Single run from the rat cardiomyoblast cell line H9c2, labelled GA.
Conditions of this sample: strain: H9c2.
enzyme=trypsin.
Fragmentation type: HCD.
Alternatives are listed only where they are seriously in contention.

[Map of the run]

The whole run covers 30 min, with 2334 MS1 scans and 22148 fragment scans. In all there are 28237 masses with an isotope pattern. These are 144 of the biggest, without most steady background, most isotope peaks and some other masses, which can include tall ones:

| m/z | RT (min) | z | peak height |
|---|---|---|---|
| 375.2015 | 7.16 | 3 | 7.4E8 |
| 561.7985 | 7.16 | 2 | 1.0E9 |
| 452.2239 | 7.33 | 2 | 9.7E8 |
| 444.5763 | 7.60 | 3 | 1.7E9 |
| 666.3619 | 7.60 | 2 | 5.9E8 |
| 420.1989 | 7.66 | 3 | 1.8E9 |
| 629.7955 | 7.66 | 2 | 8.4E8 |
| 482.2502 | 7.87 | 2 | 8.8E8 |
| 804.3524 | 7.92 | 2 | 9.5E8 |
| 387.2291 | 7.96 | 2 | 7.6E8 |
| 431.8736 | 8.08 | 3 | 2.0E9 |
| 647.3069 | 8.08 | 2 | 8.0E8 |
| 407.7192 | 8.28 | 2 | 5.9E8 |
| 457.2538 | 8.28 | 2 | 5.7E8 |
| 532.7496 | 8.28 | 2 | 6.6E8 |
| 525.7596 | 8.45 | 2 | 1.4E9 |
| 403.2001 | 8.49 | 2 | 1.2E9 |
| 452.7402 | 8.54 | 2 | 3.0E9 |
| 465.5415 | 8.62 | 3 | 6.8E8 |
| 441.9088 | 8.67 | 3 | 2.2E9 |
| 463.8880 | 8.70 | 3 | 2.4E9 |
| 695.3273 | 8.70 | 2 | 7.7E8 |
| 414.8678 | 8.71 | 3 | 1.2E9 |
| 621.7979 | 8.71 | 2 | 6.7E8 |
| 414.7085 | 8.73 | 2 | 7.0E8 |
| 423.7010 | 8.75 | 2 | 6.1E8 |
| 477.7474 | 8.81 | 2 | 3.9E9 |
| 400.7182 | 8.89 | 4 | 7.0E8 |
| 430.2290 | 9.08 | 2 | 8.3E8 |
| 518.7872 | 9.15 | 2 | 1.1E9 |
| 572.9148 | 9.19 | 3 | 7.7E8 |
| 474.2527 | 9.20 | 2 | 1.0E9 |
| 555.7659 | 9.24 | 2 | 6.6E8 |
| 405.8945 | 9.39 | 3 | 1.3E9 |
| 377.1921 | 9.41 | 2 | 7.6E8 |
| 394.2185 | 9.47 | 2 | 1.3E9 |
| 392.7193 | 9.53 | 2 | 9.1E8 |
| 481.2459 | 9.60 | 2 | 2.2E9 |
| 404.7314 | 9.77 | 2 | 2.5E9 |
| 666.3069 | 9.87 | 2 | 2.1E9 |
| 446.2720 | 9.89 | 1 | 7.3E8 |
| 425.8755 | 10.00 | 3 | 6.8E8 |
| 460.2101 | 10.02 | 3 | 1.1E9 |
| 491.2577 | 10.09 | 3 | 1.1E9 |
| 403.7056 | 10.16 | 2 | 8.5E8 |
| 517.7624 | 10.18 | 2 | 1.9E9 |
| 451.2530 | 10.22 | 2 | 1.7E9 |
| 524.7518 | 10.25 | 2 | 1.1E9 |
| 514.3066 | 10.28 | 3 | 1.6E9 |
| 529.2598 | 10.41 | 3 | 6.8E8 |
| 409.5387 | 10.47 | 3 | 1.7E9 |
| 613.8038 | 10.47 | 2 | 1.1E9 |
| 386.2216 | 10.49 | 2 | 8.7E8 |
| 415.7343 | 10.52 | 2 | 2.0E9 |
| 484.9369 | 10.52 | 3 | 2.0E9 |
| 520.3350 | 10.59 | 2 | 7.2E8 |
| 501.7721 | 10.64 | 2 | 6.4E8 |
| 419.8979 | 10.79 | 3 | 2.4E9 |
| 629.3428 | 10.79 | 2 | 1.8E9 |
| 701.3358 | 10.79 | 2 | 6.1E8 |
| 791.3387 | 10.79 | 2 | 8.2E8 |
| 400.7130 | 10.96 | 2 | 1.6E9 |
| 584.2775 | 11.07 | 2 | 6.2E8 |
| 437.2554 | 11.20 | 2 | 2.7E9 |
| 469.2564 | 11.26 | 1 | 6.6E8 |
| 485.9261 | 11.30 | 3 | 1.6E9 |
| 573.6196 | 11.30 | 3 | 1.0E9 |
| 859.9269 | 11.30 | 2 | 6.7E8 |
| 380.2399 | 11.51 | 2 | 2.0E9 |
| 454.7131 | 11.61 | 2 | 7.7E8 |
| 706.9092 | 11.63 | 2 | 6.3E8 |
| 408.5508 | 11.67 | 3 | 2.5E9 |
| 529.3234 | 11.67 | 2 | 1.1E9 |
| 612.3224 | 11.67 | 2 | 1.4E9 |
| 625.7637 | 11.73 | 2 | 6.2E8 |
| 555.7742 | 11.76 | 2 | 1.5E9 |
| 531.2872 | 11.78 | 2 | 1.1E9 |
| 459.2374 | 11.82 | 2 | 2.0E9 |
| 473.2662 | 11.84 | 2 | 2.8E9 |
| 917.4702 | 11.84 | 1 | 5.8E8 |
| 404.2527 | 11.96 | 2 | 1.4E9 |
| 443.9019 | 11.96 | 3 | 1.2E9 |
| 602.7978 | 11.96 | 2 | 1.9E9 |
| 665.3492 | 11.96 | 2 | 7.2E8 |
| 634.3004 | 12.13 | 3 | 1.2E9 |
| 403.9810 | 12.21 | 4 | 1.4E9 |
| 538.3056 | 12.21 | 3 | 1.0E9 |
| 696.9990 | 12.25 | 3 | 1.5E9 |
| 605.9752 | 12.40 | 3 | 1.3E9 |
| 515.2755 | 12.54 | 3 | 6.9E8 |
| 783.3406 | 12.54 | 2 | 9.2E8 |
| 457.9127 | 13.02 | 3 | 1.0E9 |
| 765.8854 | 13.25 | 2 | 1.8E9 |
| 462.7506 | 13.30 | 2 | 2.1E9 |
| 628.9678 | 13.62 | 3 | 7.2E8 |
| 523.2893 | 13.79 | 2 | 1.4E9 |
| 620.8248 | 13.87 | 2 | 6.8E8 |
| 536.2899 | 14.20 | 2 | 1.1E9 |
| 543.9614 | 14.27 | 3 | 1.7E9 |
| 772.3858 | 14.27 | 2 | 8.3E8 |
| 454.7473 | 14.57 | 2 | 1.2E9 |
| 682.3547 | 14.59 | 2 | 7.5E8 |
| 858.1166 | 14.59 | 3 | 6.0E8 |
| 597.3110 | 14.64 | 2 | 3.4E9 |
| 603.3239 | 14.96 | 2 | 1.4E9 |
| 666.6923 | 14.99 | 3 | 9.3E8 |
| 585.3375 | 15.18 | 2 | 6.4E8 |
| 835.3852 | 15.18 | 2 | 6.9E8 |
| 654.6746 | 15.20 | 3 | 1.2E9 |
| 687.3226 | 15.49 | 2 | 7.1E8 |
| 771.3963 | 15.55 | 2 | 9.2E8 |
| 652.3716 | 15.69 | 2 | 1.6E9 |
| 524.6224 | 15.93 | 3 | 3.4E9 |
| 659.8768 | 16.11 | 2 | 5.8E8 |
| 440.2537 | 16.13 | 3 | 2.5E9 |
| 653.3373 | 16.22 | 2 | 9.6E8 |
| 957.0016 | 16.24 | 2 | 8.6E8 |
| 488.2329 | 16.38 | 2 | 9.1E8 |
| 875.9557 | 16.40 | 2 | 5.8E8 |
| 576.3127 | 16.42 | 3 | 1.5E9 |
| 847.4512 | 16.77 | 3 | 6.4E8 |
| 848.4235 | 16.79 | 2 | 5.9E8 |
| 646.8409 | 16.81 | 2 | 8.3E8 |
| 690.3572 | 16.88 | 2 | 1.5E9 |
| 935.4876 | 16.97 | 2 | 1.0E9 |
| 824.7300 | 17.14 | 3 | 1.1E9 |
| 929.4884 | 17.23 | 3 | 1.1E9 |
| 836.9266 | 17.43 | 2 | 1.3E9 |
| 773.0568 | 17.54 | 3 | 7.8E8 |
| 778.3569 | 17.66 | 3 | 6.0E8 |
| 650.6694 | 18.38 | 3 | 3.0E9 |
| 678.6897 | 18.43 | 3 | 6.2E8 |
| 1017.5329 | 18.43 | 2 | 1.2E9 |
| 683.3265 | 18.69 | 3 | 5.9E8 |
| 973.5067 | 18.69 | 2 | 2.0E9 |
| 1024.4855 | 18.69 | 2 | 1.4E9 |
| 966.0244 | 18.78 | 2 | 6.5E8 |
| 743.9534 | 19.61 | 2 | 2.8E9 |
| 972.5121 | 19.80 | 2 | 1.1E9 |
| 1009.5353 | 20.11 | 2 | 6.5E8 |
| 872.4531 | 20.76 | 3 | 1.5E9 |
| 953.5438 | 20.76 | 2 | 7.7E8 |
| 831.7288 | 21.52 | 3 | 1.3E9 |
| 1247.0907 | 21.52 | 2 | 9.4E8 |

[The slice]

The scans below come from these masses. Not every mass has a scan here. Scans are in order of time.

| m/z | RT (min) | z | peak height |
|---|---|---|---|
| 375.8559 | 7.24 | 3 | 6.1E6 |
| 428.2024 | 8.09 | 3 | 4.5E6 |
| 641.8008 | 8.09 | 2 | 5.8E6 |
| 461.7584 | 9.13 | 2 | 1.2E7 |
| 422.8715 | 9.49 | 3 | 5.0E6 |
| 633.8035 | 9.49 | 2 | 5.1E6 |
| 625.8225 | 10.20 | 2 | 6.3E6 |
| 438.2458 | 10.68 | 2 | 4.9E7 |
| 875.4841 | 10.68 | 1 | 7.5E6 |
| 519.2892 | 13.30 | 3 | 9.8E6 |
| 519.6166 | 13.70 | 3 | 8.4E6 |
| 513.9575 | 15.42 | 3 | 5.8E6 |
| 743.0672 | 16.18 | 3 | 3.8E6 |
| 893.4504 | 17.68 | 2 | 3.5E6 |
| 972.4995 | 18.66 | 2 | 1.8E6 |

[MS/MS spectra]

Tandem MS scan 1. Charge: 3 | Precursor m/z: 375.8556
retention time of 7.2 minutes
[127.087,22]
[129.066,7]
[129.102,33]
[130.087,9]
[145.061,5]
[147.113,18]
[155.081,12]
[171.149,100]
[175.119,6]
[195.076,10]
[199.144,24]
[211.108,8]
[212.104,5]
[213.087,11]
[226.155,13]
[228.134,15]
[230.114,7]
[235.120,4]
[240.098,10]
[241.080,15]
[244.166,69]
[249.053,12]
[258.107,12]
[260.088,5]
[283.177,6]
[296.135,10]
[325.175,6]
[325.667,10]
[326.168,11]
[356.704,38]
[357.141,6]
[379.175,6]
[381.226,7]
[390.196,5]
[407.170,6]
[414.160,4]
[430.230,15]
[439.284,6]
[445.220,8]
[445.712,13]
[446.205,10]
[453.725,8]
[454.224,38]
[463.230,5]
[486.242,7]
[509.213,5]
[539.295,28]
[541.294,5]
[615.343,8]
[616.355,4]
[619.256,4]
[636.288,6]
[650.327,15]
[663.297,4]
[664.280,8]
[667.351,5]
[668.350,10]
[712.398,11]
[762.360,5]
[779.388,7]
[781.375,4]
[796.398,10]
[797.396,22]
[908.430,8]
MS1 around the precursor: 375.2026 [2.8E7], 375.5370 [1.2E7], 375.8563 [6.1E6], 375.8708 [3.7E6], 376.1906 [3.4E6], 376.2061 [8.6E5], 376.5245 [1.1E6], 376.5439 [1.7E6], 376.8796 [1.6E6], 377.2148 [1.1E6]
Peak labels: 127.087: a2, 129.102: y1-H2O, 130.087: y1-NH3, 147.113: y1, 155.081: b2, 356.704: y7++, 414.160: b5, 430.230: y4, 486.242: y10++, 541.294: y5-NH3, 615.343: y6, 712.398: y7
Likeliest peptide: GPSGDPGKPGEK [90%]

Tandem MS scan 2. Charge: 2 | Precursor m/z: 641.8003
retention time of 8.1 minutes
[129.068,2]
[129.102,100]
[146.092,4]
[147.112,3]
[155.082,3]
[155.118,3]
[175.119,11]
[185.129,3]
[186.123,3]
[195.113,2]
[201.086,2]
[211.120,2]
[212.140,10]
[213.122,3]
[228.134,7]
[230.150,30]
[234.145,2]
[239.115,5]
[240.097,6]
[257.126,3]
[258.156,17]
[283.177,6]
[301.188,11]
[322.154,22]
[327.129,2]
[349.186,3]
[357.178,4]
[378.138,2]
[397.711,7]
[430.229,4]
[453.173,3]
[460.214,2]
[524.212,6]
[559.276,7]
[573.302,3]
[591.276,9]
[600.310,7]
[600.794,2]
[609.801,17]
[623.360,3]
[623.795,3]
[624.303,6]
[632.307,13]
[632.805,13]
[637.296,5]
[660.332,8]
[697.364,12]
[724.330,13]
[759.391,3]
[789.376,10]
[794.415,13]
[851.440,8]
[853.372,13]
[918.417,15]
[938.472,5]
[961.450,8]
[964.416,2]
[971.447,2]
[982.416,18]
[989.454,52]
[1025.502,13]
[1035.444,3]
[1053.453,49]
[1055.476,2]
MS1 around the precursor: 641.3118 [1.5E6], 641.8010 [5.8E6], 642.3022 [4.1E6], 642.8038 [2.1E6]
Peak labels: 175.119: y1, 212.140: b2-H2O, 213.122: b2-NH3, 230.150: b2, 258.156: y2-CH4SO, 283.177: b3-H2O, 301.188: b3, 322.154: y2, 430.229: b4, 460.214: y4-CH4SO, 524.212: y4, 559.276: b5, 573.302: y5-CH4SO, 591.276: y10++, 609.801: precursor-CH4SO++, 637.296: y5, 660.332: y6-CH4SO, 724.330: y6, 759.391: b7, 789.376: y7-CH4SO, 853.372: y7, 918.417: y8-CH4SO, 961.450: b9, 982.416: y8, 989.454: y9-CH4SO, 1035.444: y9-H2O, 1053.453: y9
Likeliest peptide: TKAEESLSDM[Oxidation]R [99%]

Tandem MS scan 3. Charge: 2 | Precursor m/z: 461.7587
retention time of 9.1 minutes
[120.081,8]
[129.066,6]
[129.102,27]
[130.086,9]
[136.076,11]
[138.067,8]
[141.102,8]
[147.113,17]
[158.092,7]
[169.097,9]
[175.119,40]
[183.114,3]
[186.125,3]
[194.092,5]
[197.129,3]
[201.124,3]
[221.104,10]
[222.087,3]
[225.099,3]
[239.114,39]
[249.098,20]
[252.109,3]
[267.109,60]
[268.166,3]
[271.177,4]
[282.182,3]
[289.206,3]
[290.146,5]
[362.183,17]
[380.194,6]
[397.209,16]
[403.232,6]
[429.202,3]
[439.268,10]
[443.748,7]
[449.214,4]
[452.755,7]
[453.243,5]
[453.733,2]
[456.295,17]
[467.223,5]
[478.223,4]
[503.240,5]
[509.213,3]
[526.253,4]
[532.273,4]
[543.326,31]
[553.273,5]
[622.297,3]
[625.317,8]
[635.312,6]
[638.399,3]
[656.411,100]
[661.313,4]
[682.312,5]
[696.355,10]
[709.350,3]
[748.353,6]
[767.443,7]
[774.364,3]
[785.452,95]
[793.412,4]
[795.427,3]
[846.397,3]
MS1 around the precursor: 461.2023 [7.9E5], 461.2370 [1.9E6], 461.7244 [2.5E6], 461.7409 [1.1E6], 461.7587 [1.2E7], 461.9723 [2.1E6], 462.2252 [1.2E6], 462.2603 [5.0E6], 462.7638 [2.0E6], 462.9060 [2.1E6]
Peak labels: 141.102: int(PA-CO), 158.092: y1-NH3, 169.097: int(PA), 175.119: y1, 183.114: int(LS-H2O), 201.124: int(LS), 239.114: a2, 249.098: b2-H2O, 267.109: b2, 271.177: y2-NH3, 282.182: int(PAL), 362.183: b3-H2O, 380.194: b3, 439.268: y4-NH3, 449.214: b4-H2O, 452.755: precursor-H2O++, 453.243: precursor-NH3++, 456.295: y4, 467.223: b4, 543.326: y5, 635.312: b6, 638.399: y6-H2O, 656.411: y6, 767.443: y7-H2O, 785.452: y7
Likeliest peptide: HELSPALR [99%]
Probable second peptide in the scan: GAPAVYSEK, 2+, precursor 461.24. Ions: 129.066: b2, 147.113: y1, 526.253: y4, 625.317: y5, 696.355: y6, 793.412: y7

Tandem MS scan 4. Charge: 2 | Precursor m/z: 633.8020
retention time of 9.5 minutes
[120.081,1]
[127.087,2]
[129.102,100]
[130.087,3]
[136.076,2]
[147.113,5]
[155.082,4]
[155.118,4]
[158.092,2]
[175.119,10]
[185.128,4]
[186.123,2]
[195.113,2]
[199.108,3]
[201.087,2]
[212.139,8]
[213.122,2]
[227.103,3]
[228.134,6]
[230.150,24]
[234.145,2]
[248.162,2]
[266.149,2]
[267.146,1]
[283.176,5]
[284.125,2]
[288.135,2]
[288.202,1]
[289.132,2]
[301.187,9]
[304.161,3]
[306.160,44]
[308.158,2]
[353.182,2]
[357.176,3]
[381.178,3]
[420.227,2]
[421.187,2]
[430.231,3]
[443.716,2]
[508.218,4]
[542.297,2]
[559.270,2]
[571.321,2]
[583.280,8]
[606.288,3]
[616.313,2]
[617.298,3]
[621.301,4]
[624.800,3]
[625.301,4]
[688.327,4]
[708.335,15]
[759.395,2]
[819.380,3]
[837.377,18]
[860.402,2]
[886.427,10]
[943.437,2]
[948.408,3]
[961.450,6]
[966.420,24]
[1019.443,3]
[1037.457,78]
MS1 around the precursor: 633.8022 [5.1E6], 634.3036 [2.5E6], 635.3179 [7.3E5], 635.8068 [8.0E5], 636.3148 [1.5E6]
Against scan 2, the neutral mass is about 16.00 Da lighter. Recurring here: scan 2's b2, b3, b4, b5, b7, b9 and y1. Moved by the same mass: that scan's y2 to 306.160, y4 to 508.218, y5 to 621.301, y6 to 708.335, y7 to 837.377.
Peak labels: 158.092: y1-NH3, 175.119: y1, 201.087: int(AE), 212.139: b2-H2O, 213.122: b2-NH3, 230.150: b2, 283.176: b3-H2O, 289.132: y2-NH3, 301.187: b3, 306.160: y2, 421.187: y3, 430.231: b4, 508.218: y4, 559.270: b5, 583.280: y10++, 621.301: y5, 624.800: precursor-H2O++, 625.301: precursor-H2O++ 13C, 708.335: y6, 759.395: b7, 837.377: y7, 943.437: b9-H2O, 948.408: y8-H2O, 961.450: b9, 966.420: y8, 1019.443: y9-H2O, 1037.457: y9
Likeliest peptide: TKAEESLSDMR [99%]

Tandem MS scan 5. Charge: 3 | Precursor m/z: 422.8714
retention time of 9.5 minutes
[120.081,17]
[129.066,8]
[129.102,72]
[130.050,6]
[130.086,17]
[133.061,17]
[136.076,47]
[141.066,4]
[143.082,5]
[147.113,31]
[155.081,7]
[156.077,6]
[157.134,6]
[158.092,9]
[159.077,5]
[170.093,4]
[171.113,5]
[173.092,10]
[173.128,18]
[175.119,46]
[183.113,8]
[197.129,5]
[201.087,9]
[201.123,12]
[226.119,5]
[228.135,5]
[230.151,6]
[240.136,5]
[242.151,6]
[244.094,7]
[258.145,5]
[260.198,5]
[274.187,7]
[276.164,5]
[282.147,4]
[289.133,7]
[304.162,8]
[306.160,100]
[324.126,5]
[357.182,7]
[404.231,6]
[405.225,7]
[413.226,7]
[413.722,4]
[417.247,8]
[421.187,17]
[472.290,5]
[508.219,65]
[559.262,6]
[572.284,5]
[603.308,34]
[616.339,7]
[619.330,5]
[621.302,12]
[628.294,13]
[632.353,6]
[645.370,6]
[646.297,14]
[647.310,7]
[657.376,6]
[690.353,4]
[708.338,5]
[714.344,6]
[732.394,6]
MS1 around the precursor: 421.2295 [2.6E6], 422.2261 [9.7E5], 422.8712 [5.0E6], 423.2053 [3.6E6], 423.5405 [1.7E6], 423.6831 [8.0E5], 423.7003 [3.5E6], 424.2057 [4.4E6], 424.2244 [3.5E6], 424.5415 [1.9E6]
The same neutral mass as scan 4, in a different charge state and at about the same time. Shared peaks include scan 4's b2, y1, y2, y3, y4, y5 and y6.
Peak labels: 158.092: y1-NH3, 175.119: y1, 230.151: b2, 289.133: y2-NH3, 306.160: y2, 421.187: y3, 508.219: y4, 621.302: y5, 628.294: b6-H2O, 708.338: y6
Likeliest peptide: TKAEESLSDMR [99%]

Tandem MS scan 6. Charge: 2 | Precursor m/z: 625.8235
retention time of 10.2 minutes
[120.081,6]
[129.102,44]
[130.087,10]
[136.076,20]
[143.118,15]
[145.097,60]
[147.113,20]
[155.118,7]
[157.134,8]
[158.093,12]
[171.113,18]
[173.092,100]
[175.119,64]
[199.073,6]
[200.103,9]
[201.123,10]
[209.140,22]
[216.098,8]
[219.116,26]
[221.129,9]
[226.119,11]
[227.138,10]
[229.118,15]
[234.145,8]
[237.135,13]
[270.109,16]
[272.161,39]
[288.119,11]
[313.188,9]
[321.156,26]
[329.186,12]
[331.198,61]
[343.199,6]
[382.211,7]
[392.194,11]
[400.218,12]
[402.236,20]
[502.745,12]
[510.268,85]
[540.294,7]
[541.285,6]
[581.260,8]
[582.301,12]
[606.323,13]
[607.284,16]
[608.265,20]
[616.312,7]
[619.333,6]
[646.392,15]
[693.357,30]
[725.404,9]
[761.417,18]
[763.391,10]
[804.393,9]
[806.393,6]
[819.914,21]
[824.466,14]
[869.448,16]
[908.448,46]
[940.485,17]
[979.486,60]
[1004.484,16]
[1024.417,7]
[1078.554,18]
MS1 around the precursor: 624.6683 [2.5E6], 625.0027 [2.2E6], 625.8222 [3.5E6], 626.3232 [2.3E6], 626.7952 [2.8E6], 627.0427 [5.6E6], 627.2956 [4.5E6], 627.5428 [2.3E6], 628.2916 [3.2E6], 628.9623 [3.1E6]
Peak labels: 120.081: imm. F, 129.102: y1-H2O, 130.087: y1-NH3, 143.118: int(AV-CO), 145.097: a2, 147.113: y1, 171.113: int(AV), 173.092: b2, 216.098: int(SQ), 234.145: y2, 272.161: b3, 313.188: y3-H2O, 331.198: y3, 343.199: b4, 402.236: y4, 606.323: y6, 693.357: y7, 804.393: y8-NH3, 908.448: y9, 979.486: y10, 1078.554: y11
Likeliest peptide: TAVASQSGFAPSK [99%]
Probable second peptide in the scan: TARPNITDNKDGTITVR, 3+, precursor 624.67. Ions: 175.119: y1, 540.294: b5, 646.392: y6, 761.417: y7, 869.448: b8

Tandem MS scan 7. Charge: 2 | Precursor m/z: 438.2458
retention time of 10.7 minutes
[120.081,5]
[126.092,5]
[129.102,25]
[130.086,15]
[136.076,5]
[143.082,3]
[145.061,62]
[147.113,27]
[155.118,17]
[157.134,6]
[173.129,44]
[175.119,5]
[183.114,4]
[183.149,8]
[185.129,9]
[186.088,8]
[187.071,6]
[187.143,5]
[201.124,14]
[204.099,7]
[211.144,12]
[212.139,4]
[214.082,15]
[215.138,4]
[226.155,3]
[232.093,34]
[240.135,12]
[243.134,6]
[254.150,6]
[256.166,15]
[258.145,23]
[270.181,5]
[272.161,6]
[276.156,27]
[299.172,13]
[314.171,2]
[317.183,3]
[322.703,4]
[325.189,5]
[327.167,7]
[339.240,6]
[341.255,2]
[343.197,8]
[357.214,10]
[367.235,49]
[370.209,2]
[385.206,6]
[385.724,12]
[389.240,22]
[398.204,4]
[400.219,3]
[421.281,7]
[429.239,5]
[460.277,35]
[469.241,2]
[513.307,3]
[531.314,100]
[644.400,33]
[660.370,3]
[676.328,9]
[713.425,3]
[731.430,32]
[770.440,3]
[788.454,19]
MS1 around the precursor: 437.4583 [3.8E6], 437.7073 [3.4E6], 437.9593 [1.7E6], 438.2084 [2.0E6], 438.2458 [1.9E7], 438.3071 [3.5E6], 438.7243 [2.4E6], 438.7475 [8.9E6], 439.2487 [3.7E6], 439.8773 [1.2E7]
Peak labels: 129.102: y1-H2O, 130.086: y1-NH3, 143.082: int(AA), 145.061: b2, 147.113: y1, 157.134: int(LA-CO), 173.129: int(SL-CO), 183.114: int(SL-H2O), 185.129: int(LA), 201.124: int(SL), 204.099: a3, 214.082: b3-H2O, 215.138: int(LE-CO), 232.093: b3, 243.134: int(LE), 254.150: int(SLA-H2O), 256.166: int(LAA), 258.145: y2-H2O, 272.161: int(SLA), 276.156: y2, 314.171: int(ALE), 322.703: y6++, 327.167: b4-H2O, 343.197: int(SLAA), 357.214: y7-H2O++, 385.206: int(AALE), 385.724: y8-H2O++, 389.240: y3, 398.204: b5-H2O, 429.239: precursor-H2O++, 460.277: y4, 469.241: b6-H2O, 513.307: y5-H2O, 531.314: y5, 644.400: y6, 713.425: y7-H2O, 731.430: y7, 770.440: y8-H2O, 788.454: y8
Likeliest peptide: SGSLAALEK [99%]

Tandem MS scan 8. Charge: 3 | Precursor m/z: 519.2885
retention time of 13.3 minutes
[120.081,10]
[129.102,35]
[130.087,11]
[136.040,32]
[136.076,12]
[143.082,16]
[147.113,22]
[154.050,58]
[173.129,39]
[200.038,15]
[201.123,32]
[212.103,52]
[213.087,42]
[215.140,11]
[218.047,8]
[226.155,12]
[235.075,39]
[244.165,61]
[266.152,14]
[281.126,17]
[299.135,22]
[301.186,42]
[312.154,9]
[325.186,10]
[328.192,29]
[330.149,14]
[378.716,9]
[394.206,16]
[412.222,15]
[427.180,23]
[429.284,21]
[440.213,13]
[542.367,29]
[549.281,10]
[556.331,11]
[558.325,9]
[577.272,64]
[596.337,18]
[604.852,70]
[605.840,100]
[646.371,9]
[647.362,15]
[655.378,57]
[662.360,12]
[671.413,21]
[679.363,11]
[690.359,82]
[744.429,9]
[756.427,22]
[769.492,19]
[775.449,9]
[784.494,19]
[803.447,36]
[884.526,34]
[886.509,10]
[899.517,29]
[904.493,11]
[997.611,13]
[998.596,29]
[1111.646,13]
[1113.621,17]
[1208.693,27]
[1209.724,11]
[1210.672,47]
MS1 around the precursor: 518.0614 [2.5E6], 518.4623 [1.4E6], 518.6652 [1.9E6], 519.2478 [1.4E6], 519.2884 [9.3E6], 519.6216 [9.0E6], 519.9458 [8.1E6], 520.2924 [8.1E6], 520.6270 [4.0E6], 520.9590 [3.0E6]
Peak labels: 129.102: y1-H2O, 130.087: y1-NH3, 147.113: y1, 173.129: a2, 201.123: b2, 226.155: y2-H2O, 244.165: y2, 301.186: y3, 325.186: int(PNI), 330.149: b3-H2O, 429.284: y4, 440.213: int(PNID), 542.367: y5, 556.331: y10++, 596.337: y11-NH3++, 604.852: y11++, 769.492: y7, 884.526: y8, 997.611: y9, 1111.646: y10, 1208.693: y11
Likeliest peptide: ISM[Oxidation]PNIDLNLKGPK [99%]

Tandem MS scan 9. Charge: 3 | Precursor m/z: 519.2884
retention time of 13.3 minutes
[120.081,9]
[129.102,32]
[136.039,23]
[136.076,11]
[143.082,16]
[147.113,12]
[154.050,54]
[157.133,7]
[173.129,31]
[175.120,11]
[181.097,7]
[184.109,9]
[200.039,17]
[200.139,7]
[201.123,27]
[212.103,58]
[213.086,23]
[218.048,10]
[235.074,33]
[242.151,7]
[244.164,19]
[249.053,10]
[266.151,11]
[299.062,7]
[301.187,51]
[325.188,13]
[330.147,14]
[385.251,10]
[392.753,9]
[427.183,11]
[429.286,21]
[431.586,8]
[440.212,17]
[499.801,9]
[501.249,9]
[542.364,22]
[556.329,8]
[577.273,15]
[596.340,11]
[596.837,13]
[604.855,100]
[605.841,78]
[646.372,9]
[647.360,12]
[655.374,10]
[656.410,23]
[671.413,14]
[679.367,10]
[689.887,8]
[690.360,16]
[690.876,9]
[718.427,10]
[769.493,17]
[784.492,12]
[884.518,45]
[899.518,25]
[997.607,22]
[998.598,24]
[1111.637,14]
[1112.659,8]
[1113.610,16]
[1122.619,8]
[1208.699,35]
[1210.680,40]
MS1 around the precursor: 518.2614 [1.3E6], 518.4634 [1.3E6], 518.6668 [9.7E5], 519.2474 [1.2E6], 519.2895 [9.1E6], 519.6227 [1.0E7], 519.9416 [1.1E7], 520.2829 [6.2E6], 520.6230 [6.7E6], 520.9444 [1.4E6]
The same precursor as scan 8 and at about the same time. The peaks in common include that scan's y5, y7, y8, y9, y10, y10++, y11 and y11++.
Peak labels: 129.102: y1-H2O, 147.113: y1, 173.129: a2, 201.123: b2, 244.164: y2, 301.187: y3, 325.188: int(PNI), 330.147: b3-H2O, 385.251: y7++, 429.286: y4, 440.212: int(PNID), 542.364: y5, 556.329: y10++, 596.340: y11-NH3++, 596.837: y11-NH3++ 13C, 604.855: y11++, 656.410: y6, 769.493: y7, 884.518: y8, 997.607: y9, 1111.637: y10, 1208.699: y11
Likeliest peptide: ISM[Oxidation]PNIDLNLKGPK [99%]

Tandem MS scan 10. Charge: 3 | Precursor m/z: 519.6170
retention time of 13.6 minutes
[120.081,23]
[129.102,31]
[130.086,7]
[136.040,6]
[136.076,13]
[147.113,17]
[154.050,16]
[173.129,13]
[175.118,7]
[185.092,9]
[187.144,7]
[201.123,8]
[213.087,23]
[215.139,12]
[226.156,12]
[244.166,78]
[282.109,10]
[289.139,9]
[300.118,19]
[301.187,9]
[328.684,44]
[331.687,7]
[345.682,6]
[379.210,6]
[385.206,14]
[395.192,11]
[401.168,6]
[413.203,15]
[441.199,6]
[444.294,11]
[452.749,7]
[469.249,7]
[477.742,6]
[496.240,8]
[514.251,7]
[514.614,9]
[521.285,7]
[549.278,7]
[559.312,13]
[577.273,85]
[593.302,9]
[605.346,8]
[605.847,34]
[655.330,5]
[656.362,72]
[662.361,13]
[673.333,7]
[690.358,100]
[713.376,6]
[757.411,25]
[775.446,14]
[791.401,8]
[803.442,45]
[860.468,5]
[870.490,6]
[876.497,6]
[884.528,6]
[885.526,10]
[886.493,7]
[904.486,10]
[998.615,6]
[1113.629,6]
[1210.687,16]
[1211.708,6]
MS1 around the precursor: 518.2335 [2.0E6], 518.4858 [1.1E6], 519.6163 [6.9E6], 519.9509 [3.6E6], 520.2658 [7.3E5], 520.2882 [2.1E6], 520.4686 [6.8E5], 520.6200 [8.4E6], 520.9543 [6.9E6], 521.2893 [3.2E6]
Peak labels: 129.102: y1-H2O, 130.086: y1-NH3, 147.113: y1, 173.129: a2, 201.123: b2, 226.156: y2-H2O, 244.166: y2, 301.187: y3, 605.346: y11++, 713.376: y13-H2O++, 884.528: y8
Likeliest peptide: ISM[Oxidation]PEVDLNLKGPK [30%]

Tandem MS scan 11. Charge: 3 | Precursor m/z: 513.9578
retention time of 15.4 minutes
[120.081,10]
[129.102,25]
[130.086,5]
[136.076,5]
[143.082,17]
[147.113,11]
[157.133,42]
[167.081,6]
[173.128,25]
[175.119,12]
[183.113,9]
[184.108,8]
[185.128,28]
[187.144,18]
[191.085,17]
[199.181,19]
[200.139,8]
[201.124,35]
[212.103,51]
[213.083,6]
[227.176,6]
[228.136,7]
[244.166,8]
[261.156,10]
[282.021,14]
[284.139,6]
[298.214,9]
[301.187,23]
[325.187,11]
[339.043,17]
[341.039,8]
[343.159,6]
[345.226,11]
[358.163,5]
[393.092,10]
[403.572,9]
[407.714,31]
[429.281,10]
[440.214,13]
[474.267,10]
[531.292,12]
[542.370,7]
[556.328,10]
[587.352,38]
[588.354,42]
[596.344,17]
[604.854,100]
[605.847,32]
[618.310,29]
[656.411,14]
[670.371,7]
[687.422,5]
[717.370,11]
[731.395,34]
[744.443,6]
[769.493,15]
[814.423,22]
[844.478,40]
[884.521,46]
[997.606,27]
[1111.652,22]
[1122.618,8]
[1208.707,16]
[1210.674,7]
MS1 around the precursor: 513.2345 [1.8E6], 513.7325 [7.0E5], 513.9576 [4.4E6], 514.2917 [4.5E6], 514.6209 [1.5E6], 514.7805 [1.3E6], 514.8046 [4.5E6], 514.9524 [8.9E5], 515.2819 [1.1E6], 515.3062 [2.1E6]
Compared with scan 9, this peptide measures about 15.99 Da lighter. The peaks in common include scan 9's y6, y7, y8, y9, y10, y10++, y11 and y11++.
Peak labels: 129.102: y1-H2O, 130.086: y1-NH3, 147.113: y1, 173.128: a2, 183.113: b2-H2O, 201.124: b2, 244.166: y2, 301.187: y3, 325.187: int(PNI), 343.159: int(NID), 403.572: y11+++, 429.281: y4, 440.214: int(PNID), 542.370: y5, 556.328: y10++, 596.344: y11-NH3++, 604.854: y11++, 656.411: y6, 670.371: y12++, 769.493: y7, 884.521: y8, 997.606: y9, 1111.652: y10, 1208.707: y11
Likeliest peptide: ISMPNIDLNLKGPK [99%]
Probable second peptide in the scan: ALLIDELNK, 2+, precursor 514.80. Ions: 185.128: b2, 261.156: y2, 298.214: b3, 618.310: y5, 731.395: y6, 844.478: y7

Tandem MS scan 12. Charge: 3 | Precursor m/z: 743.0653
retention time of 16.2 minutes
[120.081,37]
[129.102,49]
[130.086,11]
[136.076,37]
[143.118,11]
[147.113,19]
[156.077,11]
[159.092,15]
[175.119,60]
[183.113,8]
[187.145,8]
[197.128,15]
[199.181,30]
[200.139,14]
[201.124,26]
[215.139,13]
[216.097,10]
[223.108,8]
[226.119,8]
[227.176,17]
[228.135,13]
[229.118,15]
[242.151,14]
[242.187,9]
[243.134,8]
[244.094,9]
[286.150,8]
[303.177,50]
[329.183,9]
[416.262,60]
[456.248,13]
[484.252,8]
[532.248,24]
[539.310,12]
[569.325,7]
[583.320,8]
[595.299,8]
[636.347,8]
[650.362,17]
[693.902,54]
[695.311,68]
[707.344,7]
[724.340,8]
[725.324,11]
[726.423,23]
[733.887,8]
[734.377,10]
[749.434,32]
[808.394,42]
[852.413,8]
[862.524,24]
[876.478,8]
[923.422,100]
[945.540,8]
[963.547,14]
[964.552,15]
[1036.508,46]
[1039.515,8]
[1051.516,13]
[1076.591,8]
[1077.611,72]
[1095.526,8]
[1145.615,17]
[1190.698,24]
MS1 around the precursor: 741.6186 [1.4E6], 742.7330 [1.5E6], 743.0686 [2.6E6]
Peak labels: 136.076: imm. Y, 175.119: y1, 187.145: int(LT-CO), 197.128: int(LT-H2O), 199.181: a2, 200.139: int(QV-CO), 201.124: int(ID-CO), 215.139: int(LT), 216.097: int(TGG), 227.176: b2, 228.135: int(QV), 229.118: int(ID), 244.094: int(DQ), 286.150: y2-NH3, 303.177: y2, 329.183: int(LTGG), 532.248: y4, 539.310: b11++, 595.299: y10-NH3++, 650.362: b6, 695.311: y5, 749.434: b7, 808.394: y6, 923.422: y7, 1036.508: y8, 1077.611: b11, 1190.698: b12
Likeliest peptide: IIASHQVLTGGIIDIYNDQR with an M+1 precursor [99%]

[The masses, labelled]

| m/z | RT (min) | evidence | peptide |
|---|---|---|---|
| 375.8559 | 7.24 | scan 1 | GPSGDPGKPGEK |
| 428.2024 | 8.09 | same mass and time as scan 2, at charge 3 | TKAEESLSDM[Oxidation]R |
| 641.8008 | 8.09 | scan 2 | TKAEESLSDM[Oxidation]R |
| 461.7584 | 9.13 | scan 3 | HELSPALR |
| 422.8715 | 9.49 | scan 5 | TKAEESLSDMR |
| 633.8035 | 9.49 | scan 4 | TKAEESLSDMR |
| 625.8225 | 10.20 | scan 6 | TAVASQSGFAPSK |
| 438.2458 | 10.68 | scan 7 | SGSLAALEK |
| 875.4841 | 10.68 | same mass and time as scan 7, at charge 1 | SGSLAALEK |
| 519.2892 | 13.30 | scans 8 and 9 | ISM[Oxidation]PNIDLNLKGPK |
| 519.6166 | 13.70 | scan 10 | ISM[Oxidation]PEVDLNLKGPK (only a guess) |
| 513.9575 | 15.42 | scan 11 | ISMPNIDLNLKGPK |
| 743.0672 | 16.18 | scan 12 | IIASHQVLTGGIIDIYNDQR with an M+1 precursor |
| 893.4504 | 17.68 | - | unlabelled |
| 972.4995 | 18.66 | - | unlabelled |